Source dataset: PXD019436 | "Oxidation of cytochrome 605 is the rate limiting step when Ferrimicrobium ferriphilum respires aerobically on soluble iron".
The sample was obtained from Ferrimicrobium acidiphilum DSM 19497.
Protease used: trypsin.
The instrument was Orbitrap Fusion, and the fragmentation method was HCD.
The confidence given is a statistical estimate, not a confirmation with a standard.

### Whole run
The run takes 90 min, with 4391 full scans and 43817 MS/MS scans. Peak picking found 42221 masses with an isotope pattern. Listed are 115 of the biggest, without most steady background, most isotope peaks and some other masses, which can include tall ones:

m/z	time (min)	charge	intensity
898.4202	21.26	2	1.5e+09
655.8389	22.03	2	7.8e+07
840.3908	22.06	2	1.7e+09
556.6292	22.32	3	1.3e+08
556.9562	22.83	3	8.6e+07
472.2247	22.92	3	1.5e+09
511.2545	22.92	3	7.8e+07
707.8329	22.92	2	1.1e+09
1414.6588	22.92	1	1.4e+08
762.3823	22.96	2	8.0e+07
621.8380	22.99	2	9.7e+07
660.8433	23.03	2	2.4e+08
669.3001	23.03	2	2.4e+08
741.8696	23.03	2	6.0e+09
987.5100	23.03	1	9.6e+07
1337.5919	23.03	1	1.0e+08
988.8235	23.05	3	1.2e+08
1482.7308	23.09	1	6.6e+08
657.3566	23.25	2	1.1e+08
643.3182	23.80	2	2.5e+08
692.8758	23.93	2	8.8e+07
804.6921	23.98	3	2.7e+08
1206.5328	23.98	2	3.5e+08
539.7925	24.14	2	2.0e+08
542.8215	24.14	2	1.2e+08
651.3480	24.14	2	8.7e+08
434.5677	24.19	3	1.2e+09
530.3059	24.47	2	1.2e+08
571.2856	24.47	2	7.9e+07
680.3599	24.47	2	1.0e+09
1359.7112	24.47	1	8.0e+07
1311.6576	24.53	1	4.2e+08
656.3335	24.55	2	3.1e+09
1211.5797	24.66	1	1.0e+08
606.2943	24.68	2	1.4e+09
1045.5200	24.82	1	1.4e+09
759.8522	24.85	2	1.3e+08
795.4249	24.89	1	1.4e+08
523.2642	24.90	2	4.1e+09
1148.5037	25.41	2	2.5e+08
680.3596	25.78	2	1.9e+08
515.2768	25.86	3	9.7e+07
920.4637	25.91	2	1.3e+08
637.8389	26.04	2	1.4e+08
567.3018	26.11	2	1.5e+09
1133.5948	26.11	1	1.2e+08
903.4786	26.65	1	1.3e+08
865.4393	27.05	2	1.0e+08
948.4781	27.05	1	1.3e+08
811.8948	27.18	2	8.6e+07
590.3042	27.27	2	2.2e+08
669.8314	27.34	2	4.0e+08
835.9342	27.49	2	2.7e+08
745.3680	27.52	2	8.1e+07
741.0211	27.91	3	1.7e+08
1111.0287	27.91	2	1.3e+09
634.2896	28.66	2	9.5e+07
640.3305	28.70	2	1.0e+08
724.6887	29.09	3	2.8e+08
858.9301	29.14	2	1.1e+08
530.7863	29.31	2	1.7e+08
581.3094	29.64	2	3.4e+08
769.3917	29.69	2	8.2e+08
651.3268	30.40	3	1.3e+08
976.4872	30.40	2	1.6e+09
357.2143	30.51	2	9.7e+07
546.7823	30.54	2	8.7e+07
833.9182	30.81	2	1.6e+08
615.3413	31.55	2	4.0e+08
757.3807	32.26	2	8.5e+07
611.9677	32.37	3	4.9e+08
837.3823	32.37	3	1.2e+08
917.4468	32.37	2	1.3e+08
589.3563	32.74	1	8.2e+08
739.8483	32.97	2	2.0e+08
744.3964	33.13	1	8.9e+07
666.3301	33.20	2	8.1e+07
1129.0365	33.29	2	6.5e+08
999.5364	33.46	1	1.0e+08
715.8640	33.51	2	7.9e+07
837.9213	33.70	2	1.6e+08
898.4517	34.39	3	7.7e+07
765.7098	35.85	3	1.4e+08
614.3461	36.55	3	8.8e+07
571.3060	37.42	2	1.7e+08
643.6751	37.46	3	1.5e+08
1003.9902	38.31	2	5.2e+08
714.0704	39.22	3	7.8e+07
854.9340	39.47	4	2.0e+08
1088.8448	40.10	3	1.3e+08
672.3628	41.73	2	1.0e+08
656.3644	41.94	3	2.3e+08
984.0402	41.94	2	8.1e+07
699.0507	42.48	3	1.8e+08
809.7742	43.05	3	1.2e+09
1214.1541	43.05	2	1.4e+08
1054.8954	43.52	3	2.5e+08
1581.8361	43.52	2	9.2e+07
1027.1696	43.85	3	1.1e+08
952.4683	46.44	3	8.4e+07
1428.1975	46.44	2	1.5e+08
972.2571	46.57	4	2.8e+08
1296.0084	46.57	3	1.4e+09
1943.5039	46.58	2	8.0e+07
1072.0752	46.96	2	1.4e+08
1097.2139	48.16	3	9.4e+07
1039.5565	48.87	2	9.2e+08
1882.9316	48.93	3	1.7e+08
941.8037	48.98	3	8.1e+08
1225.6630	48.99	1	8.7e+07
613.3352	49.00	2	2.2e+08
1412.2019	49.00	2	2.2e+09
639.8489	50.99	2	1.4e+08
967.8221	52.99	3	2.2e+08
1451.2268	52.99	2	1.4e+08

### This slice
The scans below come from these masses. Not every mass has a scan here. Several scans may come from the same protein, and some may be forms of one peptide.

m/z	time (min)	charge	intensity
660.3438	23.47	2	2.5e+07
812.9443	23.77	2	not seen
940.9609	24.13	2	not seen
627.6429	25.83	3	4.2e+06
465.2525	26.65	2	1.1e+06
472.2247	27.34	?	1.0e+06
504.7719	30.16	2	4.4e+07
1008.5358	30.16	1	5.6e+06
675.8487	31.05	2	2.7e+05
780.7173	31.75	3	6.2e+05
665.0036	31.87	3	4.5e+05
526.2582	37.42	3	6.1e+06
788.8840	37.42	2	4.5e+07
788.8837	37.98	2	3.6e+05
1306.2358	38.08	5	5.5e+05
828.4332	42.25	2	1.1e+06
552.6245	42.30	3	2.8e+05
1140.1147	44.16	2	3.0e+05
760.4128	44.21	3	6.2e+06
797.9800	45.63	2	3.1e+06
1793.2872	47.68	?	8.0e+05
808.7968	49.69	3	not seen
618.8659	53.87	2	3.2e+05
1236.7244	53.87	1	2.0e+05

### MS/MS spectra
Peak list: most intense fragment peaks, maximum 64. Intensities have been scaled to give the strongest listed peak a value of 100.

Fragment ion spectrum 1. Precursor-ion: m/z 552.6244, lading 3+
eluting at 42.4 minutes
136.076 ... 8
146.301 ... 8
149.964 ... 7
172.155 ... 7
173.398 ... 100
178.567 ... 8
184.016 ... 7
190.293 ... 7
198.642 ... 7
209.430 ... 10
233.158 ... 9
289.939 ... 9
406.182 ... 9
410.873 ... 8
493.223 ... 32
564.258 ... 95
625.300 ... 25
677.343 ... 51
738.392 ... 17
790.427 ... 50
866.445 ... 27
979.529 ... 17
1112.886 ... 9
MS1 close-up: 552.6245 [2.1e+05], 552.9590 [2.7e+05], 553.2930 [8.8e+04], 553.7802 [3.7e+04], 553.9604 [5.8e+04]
Interpreted peaks:
- 493.223: y4
- 564.258: y5
- 677.343: y6
- 790.427: y7
- 625.300: b6
- 738.392: b7
- 866.445: b8
- 979.529: b9
- 136.076: imm Y
Proposed sequence: VGYAYALQLIASC(cam)AR
Chance of being right: 99%
Other possibilities: none close
Protein: 2,3-dehydroadipyl-CoA hydratase (paaF1, A0A0D8FZ04)

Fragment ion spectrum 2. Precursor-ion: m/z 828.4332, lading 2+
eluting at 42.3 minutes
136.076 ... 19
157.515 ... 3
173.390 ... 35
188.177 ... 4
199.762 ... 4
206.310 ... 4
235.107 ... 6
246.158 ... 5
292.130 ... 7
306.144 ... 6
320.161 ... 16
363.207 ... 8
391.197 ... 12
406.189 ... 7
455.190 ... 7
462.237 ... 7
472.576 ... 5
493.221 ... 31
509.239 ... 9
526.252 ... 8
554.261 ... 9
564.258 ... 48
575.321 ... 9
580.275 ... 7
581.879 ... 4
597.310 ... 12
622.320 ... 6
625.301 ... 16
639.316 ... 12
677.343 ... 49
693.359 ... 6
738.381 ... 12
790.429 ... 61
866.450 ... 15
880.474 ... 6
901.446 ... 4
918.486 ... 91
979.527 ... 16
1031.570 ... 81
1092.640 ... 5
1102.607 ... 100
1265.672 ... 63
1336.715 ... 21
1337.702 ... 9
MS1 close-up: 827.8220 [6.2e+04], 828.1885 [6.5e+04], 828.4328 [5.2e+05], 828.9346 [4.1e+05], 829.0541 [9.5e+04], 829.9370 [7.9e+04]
Same neutral mass as scan 1, at another charge and at about the same time. The peaks in common include that scan's b6, b7, b8, b9, y4, y5, y6 and y7.
Interpreted peaks:
- 246.158: y2
- 406.189: y3
- 493.221: y4
- 564.258: y5
- 677.343: y6
- 790.429: y7
- 918.486: y8
- 1031.570: y9
- 1102.607: y10
- 1265.672: y11
- 1336.715: y12
- 320.161: b3
- 391.197: b4
- 554.261: b5
- 625.301: b6
- 738.381: b7
- 866.450: b8
- 979.527: b9
- 363.207: a4
- 597.310: a6
- 235.107: int. YA
- 292.130: int. GYA
- 306.144: int. AYA
- 136.076: imm Y
Proposed sequence: VGYAYALQLIASC(cam)AR
Chance of being right: 99%
Other possibilities: none close
Protein: 2,3-dehydroadipyl-CoA hydratase (paaF1, A0A0D8FZ04)

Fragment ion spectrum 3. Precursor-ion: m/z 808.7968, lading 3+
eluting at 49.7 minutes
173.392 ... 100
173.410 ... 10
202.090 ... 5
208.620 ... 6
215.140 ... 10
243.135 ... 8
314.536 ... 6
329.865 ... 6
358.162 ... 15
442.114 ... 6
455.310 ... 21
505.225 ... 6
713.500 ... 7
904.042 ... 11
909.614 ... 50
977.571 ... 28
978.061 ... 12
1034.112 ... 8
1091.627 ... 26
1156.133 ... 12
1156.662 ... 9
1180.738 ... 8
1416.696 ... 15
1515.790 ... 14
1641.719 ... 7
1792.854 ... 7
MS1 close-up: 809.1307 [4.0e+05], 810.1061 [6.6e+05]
Interpreted peaks:
- 713.500: y6
- 909.614: y8
- 455.310: y8++
- 1180.738: y11
- 904.042: y16++
- 977.571: y17++
- 1034.112: y18++
- 1091.627: y19++
- 1156.133: y20++
- 243.135: b2
- 358.162: b3
- 1416.696: b12
- 1515.790: b13
- 215.140: a2
Proposed sequence: LEDLFEQIQKGDVPVLNIILK
Chance of being right: 90%
Other possibilities: none close
Protein: Translation initiation factor IF-2 (infB, A0A0D8FYI4)

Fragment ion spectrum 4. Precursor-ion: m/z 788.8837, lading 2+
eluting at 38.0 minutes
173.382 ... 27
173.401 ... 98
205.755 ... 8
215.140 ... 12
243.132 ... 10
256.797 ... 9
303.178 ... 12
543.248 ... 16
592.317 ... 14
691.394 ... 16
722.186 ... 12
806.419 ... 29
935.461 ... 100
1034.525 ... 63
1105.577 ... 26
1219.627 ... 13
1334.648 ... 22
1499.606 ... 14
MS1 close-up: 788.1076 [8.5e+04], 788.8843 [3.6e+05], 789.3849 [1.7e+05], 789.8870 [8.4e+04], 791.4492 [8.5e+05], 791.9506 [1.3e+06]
Interpreted peaks:
- 303.178: y3
- 592.317: y6
- 691.394: y7
- 806.419: y8
- 935.461: y9
- 1034.525: y10
- 1105.577: y11
- 1219.627: y12
- 1334.648: y13
- 243.132: b2
- 543.248: b5
- 215.140: a2
Proposed sequence: IEDNAVEDVFAAAGR
Chance of being right: 99%
Other possibilities: none close
Protein: Acetoin:2,6-dichlorophenolindophenol oxidoreductase subunit alpha (acoA1, A0A0D8FWC0)

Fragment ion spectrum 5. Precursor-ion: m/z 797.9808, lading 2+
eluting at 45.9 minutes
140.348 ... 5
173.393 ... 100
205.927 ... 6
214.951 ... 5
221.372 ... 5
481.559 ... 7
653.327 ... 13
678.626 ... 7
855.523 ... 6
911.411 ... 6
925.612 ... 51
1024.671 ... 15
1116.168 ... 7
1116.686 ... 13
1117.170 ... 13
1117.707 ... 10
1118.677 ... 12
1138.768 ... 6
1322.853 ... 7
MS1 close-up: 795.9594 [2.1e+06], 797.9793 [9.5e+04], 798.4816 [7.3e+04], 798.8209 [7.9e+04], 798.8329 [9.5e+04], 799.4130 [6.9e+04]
Interpreted peaks:
- 925.612: y9
- 1024.671: y10
- 1322.853: y13
- 653.327: b7-NH3
Proposed sequence: TGNANLVPIIAALSLK
Chance of being right: 60%
Other possibilities: none close
Protein: Citramalate synthase (leuA2, A0A0D8FW24), if the peptide is right

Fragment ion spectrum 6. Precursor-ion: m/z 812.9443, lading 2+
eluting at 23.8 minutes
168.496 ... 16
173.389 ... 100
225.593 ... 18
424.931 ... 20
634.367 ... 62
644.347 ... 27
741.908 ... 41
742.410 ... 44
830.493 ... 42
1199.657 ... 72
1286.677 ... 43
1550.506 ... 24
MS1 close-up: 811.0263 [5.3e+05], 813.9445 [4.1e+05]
Interpreted peaks:
- 634.367: y6
- 830.493: y8
- 1199.657: y12
- 1286.677: y13
- 741.908: y15++
- 742.410: y15++ isotope
Proposed sequence: AAPVSPSGQPVPPPPAR
Chance of being right: 90%
Other possibilities: none close
Protein: Translation initiation factor IF-2 (infB, A0A0D8FYI4)

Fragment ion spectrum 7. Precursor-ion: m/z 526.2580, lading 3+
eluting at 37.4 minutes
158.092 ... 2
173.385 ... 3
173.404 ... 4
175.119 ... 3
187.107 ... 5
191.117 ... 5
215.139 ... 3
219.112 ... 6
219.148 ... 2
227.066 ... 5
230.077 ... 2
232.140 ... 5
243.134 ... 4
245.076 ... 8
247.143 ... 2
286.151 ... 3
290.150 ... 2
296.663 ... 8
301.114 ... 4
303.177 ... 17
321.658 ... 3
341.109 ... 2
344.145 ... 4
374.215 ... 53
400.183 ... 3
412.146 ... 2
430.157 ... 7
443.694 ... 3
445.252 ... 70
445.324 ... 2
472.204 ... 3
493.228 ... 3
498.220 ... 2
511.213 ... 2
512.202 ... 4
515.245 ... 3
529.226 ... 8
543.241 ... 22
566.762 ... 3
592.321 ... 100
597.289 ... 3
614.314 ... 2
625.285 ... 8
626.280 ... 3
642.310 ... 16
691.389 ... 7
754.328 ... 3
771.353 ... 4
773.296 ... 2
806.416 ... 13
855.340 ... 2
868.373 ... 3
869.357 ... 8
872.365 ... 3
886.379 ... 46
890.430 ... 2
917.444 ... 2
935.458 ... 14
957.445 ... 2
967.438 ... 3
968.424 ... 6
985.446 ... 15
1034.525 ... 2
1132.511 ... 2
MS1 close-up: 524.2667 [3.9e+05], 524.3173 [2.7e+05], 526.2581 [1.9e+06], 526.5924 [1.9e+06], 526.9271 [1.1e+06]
Same neutral mass as scan 4, in a different charge state. The peaks in common include scan 4's b2, b5, y3, y6, y7, y8, y9 and y10.
Interpreted peaks:
- 175.119: y1
- 232.140: y2
- 303.177: y3
- 374.215: y4
- 445.252: y5
- 592.321: y6
- 296.663: y6++
- 691.389: y7
- 806.416: y8
- 935.458: y9
- 1034.525: y10
- 243.134: b2
- 472.204: b4
- 543.241: b5
- 642.310: b6
- 771.353: b7
- 886.379: b8
- 985.446: b9
- 1132.511: b10
- 158.092: y1-NH3
- 286.151: y3-NH3
- 917.444: y9-H2O
- 625.285: b6-NH3
- 754.328: b7-NH3
- 868.373: b8-H2O
- 869.357: b8-NH3
- 967.438: b9-H2O
- 968.424: b9-NH3
- 215.139: a2
- 515.245: a5
- 614.314: a6
- 191.117: int. FA-CO
- 219.112: int. FA
- 219.148: int. VF-CO
- 227.066: int. ED-H2O
- 230.077: int. DN
- 245.076: int. ED
- 247.143: int. VF
- 290.150: int. FAA
- 301.114: int. DNA
- 344.145: int. VED
- 400.183: int. DNAV
- 430.157: int. EDNA
Proposed sequence: IEDNAVEDVFAAAGR
Chance of being right: 99%
Other possibilities: none close
Protein: Acetoin:2,6-dichlorophenolindophenol oxidoreductase subunit alpha (acoA1, A0A0D8FWC0)

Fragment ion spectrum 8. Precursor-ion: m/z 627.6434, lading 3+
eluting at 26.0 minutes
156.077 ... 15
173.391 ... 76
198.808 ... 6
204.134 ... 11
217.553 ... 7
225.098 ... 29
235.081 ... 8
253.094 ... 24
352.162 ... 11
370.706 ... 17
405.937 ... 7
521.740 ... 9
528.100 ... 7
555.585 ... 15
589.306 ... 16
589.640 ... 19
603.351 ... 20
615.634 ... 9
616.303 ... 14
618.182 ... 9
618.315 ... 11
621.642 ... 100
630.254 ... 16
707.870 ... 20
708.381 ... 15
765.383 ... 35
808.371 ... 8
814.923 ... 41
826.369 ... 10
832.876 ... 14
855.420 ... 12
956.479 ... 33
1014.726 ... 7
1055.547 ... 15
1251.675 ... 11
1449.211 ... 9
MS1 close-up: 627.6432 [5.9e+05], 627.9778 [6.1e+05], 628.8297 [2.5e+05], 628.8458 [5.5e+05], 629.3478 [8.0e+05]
Interpreted peaks:
- 204.134: y2
- 603.351: y6
- 370.706: y7++
- 956.479: y9
- 1055.547: y10
- 1251.675: y12
- 707.870: y13++
- 765.383: y14++
- 814.923: y15++
- 253.094: b2
- 352.162: b3
- 630.254: b5
- 826.369: b7
- 235.081: b2-H2O
- 808.371: b7-H2O
- 225.098: a2
- 621.642: prec-H2O+++
Proposed sequence: N(deam)HVDYPVVTDHASLQGK
Chance of being right: 98%
Other possibilities: none close
Protein: Thiol-disulfide oxidoreductase ResA (resA, A0A0D8FRP4)

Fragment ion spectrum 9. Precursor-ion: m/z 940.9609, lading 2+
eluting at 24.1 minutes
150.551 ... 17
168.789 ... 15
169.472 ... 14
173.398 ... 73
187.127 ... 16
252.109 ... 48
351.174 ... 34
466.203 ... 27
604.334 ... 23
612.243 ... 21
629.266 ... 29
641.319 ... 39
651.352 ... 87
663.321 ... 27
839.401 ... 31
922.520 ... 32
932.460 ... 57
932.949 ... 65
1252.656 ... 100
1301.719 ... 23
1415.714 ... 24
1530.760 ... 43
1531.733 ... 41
Interpreted peaks:
- 604.334: y6
- 1252.656: y12
- 1415.714: y13
- 1530.760: y14
- 252.109: b2
- 351.174: b3
- 466.203: b4
- 629.266: b5
- 839.401: b15++
- 612.243: b5-NH3
- 1531.733: b14-NH3
- 932.460: prec-NH3++
Proposed sequence: NHVDYPVVTDHASLQ(deam)GK
Chance of being right: 85%
Other possibilities: none close
Protein: Thiol-disulfide oxidoreductase ResA (resA, A0A0D8FRP4)

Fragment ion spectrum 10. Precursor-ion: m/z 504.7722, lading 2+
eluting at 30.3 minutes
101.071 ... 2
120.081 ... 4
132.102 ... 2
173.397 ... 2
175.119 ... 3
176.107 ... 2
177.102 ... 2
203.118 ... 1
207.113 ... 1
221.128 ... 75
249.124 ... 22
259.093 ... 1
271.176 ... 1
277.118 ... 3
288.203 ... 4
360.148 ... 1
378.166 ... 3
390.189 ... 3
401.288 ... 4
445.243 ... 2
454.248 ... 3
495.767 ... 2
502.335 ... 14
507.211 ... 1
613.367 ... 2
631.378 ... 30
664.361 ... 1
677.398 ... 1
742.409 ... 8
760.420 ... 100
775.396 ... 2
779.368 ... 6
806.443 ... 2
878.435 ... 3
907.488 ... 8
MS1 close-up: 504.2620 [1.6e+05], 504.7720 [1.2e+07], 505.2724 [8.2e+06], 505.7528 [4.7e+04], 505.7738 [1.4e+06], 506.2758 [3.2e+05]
Interpreted peaks:
- 175.119: y1
- 288.203: y2
- 401.288: y3
- 502.335: y4
- 631.378: y5
- 760.420: y6
- 907.488: y7
- 454.248: y7++
- 249.124: b2
- 378.166: b3
- 507.211: b4
- 271.176: y2-NH3
- 613.367: y5-H2O
- 742.409: y6-H2O
- 445.243: y7-H2O++
- 221.128: a2
- 495.767: prec-H2O++
- 259.093: int. EE
- 277.118: int. FE
- 120.081: imm F
Proposed sequence: TFEETILR
Chance of being right: 99%
Other possibilities: none close
Protein: Acetoin:2,6-dichlorophenolindophenol oxidoreductase subunit alpha (acoA1, A0A0D8FWC0)

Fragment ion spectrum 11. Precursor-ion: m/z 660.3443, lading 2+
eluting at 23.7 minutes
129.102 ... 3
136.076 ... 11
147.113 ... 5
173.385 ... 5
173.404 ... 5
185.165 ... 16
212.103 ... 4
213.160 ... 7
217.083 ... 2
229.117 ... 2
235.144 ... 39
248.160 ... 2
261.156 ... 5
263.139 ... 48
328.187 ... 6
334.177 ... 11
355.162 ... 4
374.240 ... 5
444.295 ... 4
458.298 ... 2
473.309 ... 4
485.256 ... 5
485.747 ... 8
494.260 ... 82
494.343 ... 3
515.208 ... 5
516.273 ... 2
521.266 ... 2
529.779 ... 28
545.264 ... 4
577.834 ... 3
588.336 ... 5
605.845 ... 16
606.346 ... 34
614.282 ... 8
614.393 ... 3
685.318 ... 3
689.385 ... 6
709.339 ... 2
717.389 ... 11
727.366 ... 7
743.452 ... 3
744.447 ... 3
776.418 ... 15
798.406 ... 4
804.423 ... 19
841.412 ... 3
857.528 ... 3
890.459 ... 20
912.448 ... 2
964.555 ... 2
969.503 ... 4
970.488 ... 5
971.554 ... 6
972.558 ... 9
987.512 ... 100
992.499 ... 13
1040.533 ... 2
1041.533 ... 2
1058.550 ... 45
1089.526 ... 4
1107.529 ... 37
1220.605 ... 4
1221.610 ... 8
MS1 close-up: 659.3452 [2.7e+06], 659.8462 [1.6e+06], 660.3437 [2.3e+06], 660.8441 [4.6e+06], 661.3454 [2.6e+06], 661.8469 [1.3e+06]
Interpreted peaks:
- 444.295: y4
- 717.389: y7
- 804.423: y8
- 992.499: y10
- 1107.529: y11
- 1220.605: y12
- 213.160: b2
- 328.187: b3
- 516.273: b5
- 1089.526: y11-H2O
- 545.264: y11-H2O++
- 185.165: a2
Proposed sequence: VLDTSSGTDAVVR
Chance of being right: 99%
Other possibilities: none close
Protein: Citramalate synthase (leuA2, A0A0D8FW24)

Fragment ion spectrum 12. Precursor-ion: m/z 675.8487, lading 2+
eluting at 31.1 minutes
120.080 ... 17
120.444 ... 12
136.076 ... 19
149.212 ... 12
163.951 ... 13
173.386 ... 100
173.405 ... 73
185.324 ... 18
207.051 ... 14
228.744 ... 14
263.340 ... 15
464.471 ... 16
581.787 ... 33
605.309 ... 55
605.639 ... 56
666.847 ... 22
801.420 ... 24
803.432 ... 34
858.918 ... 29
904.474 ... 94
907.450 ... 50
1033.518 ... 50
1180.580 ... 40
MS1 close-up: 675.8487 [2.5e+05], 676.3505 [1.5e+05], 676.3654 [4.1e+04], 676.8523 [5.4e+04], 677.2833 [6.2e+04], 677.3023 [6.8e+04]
Interpreted peaks:
- 803.432: y7
- 904.474: y8
- 1033.518: y9
- 1180.580: y10
- 581.787: y10-H2O++
- 666.847: prec-H2O++
- 120.080: imm F
Proposed sequence: VAFETEDVTLAR
Chance of being right: 90%
Other possibilities: none close
Protein: HTH-type transcriptional regulator GltC (gltC2, A0A0D8FU82)

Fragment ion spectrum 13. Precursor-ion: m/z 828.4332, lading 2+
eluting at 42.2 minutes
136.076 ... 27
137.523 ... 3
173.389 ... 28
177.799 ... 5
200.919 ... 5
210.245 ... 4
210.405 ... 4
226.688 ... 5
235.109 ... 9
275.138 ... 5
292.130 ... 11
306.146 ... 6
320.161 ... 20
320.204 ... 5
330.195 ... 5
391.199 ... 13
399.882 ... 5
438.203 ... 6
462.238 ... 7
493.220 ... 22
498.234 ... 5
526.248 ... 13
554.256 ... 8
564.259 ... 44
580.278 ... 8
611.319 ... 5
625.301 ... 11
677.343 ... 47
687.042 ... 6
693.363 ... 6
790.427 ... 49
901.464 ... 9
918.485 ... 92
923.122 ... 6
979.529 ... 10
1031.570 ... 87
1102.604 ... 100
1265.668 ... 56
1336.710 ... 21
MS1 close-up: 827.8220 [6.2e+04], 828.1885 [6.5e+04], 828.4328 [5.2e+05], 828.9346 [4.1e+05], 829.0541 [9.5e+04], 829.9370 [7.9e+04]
The same precursor as scan 2 and at about the same time. Recurring here: that scan's y5, y6, y7, y8, y9, y10, y11 and y12.
Interpreted peaks:
- 493.220: y4
- 564.259: y5
- 677.343: y6
- 790.427: y7
- 918.485: y8
- 1031.570: y9
- 1102.604: y10
- 1265.668: y11
- 1336.710: y12
- 320.161: b3
- 391.199: b4
- 625.301: b6
- 979.529: b9
- 901.464: y8-NH3
- 235.109: int. YA
- 292.130: int. GYA
- 306.146: int. AYA
- 136.076: imm Y
Proposed sequence: VGYAYALQLIASC(cam)AR
Chance of being right: 99%
Other possibilities: none close
Protein: 2,3-dehydroadipyl-CoA hydratase (paaF1, A0A0D8FZ04)

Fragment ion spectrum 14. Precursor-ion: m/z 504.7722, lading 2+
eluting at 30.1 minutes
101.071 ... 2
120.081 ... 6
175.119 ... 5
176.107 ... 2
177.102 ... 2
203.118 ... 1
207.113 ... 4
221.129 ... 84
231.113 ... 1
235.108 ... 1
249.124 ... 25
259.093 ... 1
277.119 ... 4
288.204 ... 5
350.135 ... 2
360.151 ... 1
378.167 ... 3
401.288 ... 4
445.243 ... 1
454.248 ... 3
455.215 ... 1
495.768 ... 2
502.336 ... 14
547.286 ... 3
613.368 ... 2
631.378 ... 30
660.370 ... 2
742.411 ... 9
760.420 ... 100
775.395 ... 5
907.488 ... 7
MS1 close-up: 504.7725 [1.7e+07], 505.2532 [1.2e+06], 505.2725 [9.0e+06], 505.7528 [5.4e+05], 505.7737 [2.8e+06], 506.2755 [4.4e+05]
The same precursor as scan 10 and at about the same time. The peaks in common include that scan's y1, y2, y3, y4, y5, y6, y7 and y7++.
Interpreted peaks:
- 175.119: y1
- 288.204: y2
- 401.288: y3
- 502.336: y4
- 631.378: y5
- 760.420: y6
- 907.488: y7
- 454.248: y7++
- 249.124: b2
- 378.167: b3
- 613.368: y5-H2O
- 742.411: y6-H2O
- 445.243: y7-H2O++
- 231.113: b2-H2O
- 221.129: a2
- 495.768: prec-H2O++
- 259.093: int. EE
- 277.119: int. FE
- 120.081: imm F
Proposed sequence: TFEETILR
Chance of being right: 99%
Other possibilities: none close
Protein: Acetoin:2,6-dichlorophenolindophenol oxidoreductase subunit alpha (acoA1, A0A0D8FWC0)

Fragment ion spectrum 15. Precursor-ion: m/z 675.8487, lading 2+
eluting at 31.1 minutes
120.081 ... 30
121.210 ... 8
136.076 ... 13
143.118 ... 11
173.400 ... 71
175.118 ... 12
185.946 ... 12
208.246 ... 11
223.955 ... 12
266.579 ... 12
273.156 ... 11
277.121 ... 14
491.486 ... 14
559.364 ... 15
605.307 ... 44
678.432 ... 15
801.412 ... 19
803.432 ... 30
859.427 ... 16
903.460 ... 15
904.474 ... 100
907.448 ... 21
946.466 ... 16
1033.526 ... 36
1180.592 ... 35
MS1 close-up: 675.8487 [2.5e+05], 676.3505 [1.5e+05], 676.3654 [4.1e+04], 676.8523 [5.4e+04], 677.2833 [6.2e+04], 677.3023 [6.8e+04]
Same precursor as scan 12 and at about the same time. Shared peaks include scan 12's y7, y8, y9 and y10.
Interpreted peaks:
- 175.118: y1
- 559.364: y5
- 803.432: y7
- 904.474: y8
- 1033.526: y9
- 1180.592: y10
- 143.118: a2
- 277.121: int. FE
- 120.081: imm F
Proposed sequence: VAFETEDVTLAR
Chance of being right: 99%
Other possibilities: none close
Protein: HTH-type transcriptional regulator GltC (gltC2, A0A0D8FU82)

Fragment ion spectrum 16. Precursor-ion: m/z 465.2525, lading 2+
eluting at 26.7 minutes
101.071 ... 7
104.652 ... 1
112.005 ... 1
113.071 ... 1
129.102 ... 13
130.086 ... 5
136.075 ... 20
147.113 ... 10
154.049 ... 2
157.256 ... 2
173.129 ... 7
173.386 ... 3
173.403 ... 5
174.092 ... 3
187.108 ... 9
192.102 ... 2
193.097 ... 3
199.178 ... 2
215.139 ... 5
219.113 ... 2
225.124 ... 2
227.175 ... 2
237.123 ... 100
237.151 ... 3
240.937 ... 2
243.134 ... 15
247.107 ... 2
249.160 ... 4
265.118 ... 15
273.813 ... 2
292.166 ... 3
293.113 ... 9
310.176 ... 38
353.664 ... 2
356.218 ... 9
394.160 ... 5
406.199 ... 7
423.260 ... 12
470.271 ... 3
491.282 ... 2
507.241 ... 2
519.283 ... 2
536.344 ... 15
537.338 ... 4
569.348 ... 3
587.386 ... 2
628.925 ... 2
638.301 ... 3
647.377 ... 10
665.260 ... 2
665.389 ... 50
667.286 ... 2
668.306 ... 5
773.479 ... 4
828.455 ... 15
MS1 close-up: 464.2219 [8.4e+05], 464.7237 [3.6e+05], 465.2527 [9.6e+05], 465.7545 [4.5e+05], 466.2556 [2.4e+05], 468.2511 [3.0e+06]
Interpreted peaks:
- 147.113: y1
- 310.176: y2
- 423.260: y3
- 536.344: y4
- 665.389: y5
- 828.455: y6
- 265.118: b2
- 394.160: b3
- 507.241: b4
- 129.102: y1-H2O
- 130.086: y1-NH3
- 292.166: y2-H2O
- 647.377: y5-H2O
- 247.107: b2-H2O
- 237.123: a2
- 199.178: int. II-CO
- 215.139: int. EI-CO
- 225.124: int. EI-H2O
- 227.175: int. II
- 243.134: int. EI
- 293.113: int. YE
- 356.218: int. EII
- 406.199: int. YEI
- 519.283: int. YEII
- 136.075: imm Y
Proposed sequence: TYEIIYK
Chance of being right: 99%
Other possibilities: none close
Protein: Translation initiation factor IF-2 (infB, A0A0D8FYI4)

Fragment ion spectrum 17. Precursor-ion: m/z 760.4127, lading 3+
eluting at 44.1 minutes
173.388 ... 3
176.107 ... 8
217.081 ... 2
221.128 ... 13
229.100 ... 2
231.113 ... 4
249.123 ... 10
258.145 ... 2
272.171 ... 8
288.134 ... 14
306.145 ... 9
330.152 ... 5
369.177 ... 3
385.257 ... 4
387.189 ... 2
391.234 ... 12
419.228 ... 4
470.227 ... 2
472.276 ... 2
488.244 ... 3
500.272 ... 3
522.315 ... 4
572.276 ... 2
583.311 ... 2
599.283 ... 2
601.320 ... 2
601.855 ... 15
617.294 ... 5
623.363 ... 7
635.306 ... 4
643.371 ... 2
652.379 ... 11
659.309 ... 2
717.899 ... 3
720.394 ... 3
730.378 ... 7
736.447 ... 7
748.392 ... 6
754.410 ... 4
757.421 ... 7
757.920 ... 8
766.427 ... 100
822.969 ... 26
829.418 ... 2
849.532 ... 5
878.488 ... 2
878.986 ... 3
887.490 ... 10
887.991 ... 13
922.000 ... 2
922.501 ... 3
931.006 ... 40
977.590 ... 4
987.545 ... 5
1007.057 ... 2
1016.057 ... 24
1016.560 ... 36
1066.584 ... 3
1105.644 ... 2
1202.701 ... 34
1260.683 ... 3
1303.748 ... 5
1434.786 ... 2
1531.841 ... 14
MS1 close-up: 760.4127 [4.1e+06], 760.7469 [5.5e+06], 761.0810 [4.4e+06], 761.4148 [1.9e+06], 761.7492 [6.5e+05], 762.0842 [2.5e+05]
Interpreted peaks:
- 272.171: y2
- 385.257: y3
- 522.315: y4
- 623.363: y5
- 736.447: y6
- 849.532: y7
- 977.590: y8
- 1105.644: y9
- 1202.701: y10
- 601.855: y10++
- 1303.748: y11
- 652.379: y11++
- 1434.786: y12
- 717.899: y12++
- 1531.841: y13
- 766.427: y13++
- 822.969: y14++
- 887.490: y15++
- 931.006: y16++
- 987.545: y17++
- 1016.057: y18++
- 1066.584: y19++
- 249.123: b2
- 306.145: b3
- 419.228: b4
- 635.306: b6
- 748.392: b7
- 643.371: y11-H2O++
- 757.421: y13-H2O++
- 757.920: y13-NH3++
- 878.488: y15-H2O++
- 922.000: y16-H2O++
- 922.501: y16-NH3++
- 1007.057: y18-H2O++
- 231.113: b2-H2O
- 288.134: b3-H2O
- 617.294: b6-H2O
- 730.378: b7-H2O
- 221.128: a2
- 391.234: a4
- 720.394: a7
- 754.410: prec-H2O+++
- 217.081: int. SE
- 229.100: int. PM
- 258.145: int. GLS
- 387.189: int. GLSE
- 878.986: y15-H2O++ isotope
- 887.991: y15++ isotope
- 1016.560: y18++ isotope
Proposed sequence: FTGLSELPMTPQQLLTHLPR
Chance of being right: 99%
Other possibilities: none close
Protein: Uncharacterized protein (FEAC_06230, A0A0D8FW54)

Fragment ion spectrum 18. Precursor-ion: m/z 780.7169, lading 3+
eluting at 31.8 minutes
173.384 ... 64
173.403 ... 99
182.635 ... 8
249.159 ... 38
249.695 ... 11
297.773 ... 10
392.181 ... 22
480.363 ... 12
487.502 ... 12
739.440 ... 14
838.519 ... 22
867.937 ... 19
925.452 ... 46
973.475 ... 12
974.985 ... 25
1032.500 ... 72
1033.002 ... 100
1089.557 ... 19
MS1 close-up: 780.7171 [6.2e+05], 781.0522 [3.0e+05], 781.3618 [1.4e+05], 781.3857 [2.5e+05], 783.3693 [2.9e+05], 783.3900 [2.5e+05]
Interpreted peaks:
- 838.519: y8
- 867.937: y16++
- 925.452: y17++
- 974.985: y18++
- 1032.500: y19++
- 392.181: b3
- 249.159: a2
- 1033.002: y19++ isotope
Proposed sequence: YLDVDDTEDEHAVVARPPVVT
Chance of being right: 90%
Other possibilities: none close
Protein: Translation initiation factor IF-2 (infB, A0A0D8FYI4)

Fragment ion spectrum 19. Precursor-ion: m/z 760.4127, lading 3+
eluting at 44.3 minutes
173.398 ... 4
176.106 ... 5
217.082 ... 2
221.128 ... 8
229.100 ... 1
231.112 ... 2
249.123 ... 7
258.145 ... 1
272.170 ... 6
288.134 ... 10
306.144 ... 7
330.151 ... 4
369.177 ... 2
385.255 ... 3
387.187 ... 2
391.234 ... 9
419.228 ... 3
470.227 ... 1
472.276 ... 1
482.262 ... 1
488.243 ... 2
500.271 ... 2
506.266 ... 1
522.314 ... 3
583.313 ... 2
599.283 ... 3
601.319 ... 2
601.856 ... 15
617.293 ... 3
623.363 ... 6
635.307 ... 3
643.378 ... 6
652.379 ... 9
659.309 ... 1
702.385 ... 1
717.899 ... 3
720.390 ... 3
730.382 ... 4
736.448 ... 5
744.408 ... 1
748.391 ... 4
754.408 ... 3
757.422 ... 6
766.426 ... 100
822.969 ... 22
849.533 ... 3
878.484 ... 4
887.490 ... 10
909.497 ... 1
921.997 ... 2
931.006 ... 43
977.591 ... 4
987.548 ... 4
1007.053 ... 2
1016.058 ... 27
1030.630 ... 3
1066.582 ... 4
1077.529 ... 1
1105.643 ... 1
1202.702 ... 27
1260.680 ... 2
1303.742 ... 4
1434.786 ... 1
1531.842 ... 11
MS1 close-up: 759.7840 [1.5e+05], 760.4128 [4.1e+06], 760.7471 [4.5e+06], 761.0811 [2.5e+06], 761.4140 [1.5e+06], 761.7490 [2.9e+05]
Same precursor as scan 17 and at about the same time. Shared peaks include scan 17's y13, y13++, y14++, y15++, y16++, y17++, y18++ and y19++.
Interpreted peaks:
- 272.170: y2
- 385.255: y3
- 522.314: y4
- 623.363: y5
- 736.448: y6
- 849.533: y7
- 977.591: y8
- 1105.643: y9
- 1202.702: y10
- 601.856: y10++
- 1303.742: y11
- 652.379: y11++
- 1434.786: y12
- 717.899: y12++
- 1531.842: y13
- 766.426: y13++
- 822.969: y14++
- 887.490: y15++
- 931.006: y16++
- 987.548: y17++
- 1016.058: y18++
- 1066.582: y19++
- 249.123: b2
- 306.144: b3
- 419.228: b4
- 506.266: b5
- 635.307: b6
- 748.391: b7
- 1077.529: b10
- 643.378: y11-H2O++
- 757.422: y13-H2O++
- 878.484: y15-H2O++
- 921.997: y16-H2O++
- 1007.053: y18-H2O++
- 231.112: b2-H2O
- 288.134: b3-H2O
- 617.293: b6-H2O
- 730.382: b7-H2O
- 221.128: a2
- 391.234: a4
- 720.390: a7
- 754.408: prec-H2O+++
- 217.082: int. SE
- 229.100: int. PM
- 258.145: int. GLS
- 330.151: int. PMT
- 387.187: int. GLSE
Proposed sequence: FTGLSELPMTPQQLLTHLPR
Chance of being right: 99%
Other possibilities: none close
Protein: Uncharacterized protein (FEAC_06230, A0A0D8FW54)

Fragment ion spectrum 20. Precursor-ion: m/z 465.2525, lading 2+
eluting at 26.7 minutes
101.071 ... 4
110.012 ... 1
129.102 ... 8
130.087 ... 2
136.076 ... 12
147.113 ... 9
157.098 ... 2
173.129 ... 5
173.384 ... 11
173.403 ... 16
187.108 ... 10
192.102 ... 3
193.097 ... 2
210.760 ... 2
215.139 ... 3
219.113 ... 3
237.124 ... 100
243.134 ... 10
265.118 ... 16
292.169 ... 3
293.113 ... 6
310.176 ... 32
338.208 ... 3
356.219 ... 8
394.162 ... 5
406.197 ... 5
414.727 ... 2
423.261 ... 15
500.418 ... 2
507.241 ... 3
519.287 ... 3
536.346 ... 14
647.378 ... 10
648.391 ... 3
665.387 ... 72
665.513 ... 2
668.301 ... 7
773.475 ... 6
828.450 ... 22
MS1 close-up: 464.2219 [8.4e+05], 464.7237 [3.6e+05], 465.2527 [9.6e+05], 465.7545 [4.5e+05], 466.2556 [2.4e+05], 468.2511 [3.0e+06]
The same precursor as scan 16 and at about the same time. Shared peaks include scan 16's b3, b4, y1, y2, y3, y4, y5 and y6.
Interpreted peaks:
- 147.113: y1
- 310.176: y2
- 423.261: y3
- 536.346: y4
- 665.387: y5
- 828.450: y6
- 414.727: y6++
- 265.118: b2
- 394.162: b3
- 507.241: b4
- 129.102: y1-H2O
- 130.087: y1-NH3
- 647.378: y5-H2O
- 237.124: a2
- 215.139: int. EI-CO
- 243.134: int. EI
- 293.113: int. YE
- 338.208: int. EII-H2O
- 356.219: int. EII
- 406.197: int. YEI
- 136.076: imm Y
Proposed sequence: TYEIIYK
Chance of being right: 99%
Other possibilities: none close
Protein: Translation initiation factor IF-2 (infB, A0A0D8FYI4)

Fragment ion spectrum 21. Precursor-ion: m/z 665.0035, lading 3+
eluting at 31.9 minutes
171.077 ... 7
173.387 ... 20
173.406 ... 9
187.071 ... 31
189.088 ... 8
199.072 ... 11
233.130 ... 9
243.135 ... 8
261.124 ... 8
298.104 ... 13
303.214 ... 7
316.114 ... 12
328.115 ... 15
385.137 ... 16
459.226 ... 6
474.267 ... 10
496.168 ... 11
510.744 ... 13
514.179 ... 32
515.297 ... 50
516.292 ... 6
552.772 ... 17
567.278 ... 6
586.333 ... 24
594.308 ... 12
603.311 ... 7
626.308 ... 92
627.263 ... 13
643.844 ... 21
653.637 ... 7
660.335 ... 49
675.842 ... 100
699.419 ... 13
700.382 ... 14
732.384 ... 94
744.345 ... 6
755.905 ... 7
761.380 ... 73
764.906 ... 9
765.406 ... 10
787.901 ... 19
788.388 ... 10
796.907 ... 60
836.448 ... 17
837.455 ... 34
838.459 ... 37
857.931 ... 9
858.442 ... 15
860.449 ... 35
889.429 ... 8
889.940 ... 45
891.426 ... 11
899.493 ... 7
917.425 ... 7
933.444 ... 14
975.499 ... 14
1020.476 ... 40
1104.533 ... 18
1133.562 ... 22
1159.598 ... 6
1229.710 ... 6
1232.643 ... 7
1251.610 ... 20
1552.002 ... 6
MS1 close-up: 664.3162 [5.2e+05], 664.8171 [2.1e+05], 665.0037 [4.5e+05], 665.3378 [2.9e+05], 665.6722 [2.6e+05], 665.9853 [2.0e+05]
Interpreted peaks:
- 474.267: y4
- 603.311: y5
- 660.335: y6
- 761.380: y7
- 860.449: y8
- 891.426: b7
- 1020.476: b8
- 510.744: b8++
- 1133.562: b9
- 567.278: b9++
- 1232.643: b10
- 744.345: y7-NH3
Proposed sequence: MLKPEYEEIVTGEAEVR
Chance of being right: 90%
Other possibilities: none close
Protein: Translation initiation factor IF-2 (infB, A0A0D8FYI4)

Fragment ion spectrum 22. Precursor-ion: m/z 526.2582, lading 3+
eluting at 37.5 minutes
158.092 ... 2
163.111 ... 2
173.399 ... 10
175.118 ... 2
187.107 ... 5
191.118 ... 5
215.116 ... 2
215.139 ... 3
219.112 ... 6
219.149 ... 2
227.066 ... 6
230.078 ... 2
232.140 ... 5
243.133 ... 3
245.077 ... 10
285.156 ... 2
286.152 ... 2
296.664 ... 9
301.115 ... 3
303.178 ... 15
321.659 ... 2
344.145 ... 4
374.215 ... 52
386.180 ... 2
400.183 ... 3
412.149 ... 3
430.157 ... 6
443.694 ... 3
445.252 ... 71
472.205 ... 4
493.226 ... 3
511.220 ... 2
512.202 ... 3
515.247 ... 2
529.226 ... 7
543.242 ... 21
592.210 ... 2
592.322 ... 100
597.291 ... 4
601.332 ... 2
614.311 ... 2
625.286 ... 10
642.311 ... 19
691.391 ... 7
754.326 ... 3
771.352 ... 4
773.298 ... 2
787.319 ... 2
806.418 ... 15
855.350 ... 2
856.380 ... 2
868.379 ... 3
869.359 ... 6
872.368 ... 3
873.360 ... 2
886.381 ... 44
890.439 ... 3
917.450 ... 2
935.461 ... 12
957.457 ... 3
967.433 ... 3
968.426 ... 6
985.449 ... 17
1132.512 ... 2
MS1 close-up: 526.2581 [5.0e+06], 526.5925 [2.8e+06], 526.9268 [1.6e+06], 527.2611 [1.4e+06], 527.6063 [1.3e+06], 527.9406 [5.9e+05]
The same neutral mass as scan 4, at another charge. Recurring here: that scan's b2, b5, y3, y6, y7, y8 and y9.
Interpreted peaks:
- 175.118: y1
- 232.140: y2
- 303.178: y3
- 374.215: y4
- 445.252: y5
- 592.322: y6
- 296.664: y6++
- 691.391: y7
- 806.418: y8
- 935.461: y9
- 243.133: b2
- 472.205: b4
- 543.242: b5
- 642.311: b6
- 771.352: b7
- 886.381: b8
- 985.449: b9
- 1132.512: b10
- 158.092: y1-NH3
- 215.116: y2-NH3
- 286.152: y3-NH3
- 917.450: y9-H2O
- 625.286: b6-NH3
- 754.326: b7-NH3
- 869.359: b8-NH3
- 967.433: b9-H2O
- 968.426: b9-NH3
- 215.139: a2
- 515.247: a5
- 957.457: a9
- 191.118: int. FA-CO
- 219.112: int. FA
- 227.066: int. ED-H2O
- 230.078: int. DN
- 245.077: int. ED
- 285.156: int. NAV
- 301.115: int. DNA
- 344.145: int. VED
- 400.183: int. DNAV
- 430.157: int. EDNA
Proposed sequence: IEDNAVEDVFAAAGR
Chance of being right: 99%
Other possibilities: none close
Protein: Acetoin:2,6-dichlorophenolindophenol oxidoreductase subunit alpha (acoA1, A0A0D8FWC0)

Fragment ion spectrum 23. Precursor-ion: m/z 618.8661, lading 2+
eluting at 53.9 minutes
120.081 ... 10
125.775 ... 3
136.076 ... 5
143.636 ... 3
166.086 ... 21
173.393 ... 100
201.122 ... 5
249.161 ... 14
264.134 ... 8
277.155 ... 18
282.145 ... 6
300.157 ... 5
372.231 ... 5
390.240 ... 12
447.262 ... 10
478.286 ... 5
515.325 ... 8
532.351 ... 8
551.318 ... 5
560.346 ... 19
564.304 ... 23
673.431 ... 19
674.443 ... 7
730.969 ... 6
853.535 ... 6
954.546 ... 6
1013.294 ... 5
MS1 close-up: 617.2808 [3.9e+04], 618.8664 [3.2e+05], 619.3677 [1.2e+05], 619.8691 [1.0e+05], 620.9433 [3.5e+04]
Interpreted peaks:
- 166.086: y1
- 564.304: y5
- 277.155: b2
- 390.240: b3
- 560.346: b5
- 673.431: b6
- 372.231: b3-H2O
- 249.161: a2
- 532.351: a5
- 201.122: int. TV
- 282.145: int. PTT-H2O
- 300.157: int. PTT
- 120.081: imm F
- 136.076: imm Y
Proposed sequence: YLLIGLPTTVF
Chance of being right: 99%
Other possibilities: none close
Protein: Thiol-disulfide oxidoreductase ResA (resA, A0A0D8FRP4)

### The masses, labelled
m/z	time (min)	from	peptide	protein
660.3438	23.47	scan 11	VLDTSSGTDAVVR	leuA2
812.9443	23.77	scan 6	AAPVSPSGQPVPPPPAR	infB
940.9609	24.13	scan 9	NHVDYPVVTDHASLQ(deam)GK	resA
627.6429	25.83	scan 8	N(deam)HVDYPVVTDHASLQGK	resA
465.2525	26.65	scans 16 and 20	TYEIIYK	infB
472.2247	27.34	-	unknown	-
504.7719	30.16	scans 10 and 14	TFEETILR	acoA1
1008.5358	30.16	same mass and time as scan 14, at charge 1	TFEETILR	acoA1
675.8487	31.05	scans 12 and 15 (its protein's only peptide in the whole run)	VAFETEDVTLAR	gltC2 (rests on one peptide)
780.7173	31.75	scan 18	YLDVDDTEDEHAVVARPPVVT	infB
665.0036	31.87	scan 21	MLKPEYEEIVTGEAEVR	infB
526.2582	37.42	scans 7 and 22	IEDNAVEDVFAAAGR	acoA1
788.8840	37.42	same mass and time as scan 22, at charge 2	IEDNAVEDVFAAAGR	acoA1
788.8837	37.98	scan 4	IEDNAVEDVFAAAGR	acoA1
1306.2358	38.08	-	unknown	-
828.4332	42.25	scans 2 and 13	VGYAYALQLIASC(cam)AR	paaF1
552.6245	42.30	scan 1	VGYAYALQLIASC(cam)AR	paaF1
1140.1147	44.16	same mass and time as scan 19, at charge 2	FTGLSELPMTPQQLLTHLPR	Uncharacterized protein (A0A0D8FW54)
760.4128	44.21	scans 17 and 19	FTGLSELPMTPQQLLTHLPR	Uncharacterized protein (A0A0D8FW54)
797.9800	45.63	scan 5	TGNANLVPIIAALSLK (uncertain)	leuA2, if the peptide is right
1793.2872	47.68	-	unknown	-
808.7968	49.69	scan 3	LEDLFEQIQKGDVPVLNIILK	infB
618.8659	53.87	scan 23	YLLIGLPTTVF	resA
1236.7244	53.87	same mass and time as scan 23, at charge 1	YLLIGLPTTVF	resA

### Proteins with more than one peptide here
- Scans 3, 6, 16, 18, 20 and 21: 5 peptides of Translation initiation factor IF-2 (infB, A0A0D8FYI4). These scans cover residues 161-177, 402-422, 705-725, 798-804 and 816-832 of its 919 residues.
- Scans 4, 7, 10, 14 and 22: 2 peptides of Acetoin:2,6-dichlorophenolindophenol oxidoreductase subunit alpha (acoA1, A0A0D8FWC0). These scans cover residues 18-25 and 212-226 of its 324 residues.
- Scans 8, 9 and 23: 2 peptides of Thiol-disulfide oxidoreductase ResA (resA, A0A0D8FRP4). These scans cover residues 152-179 of its 207 residues.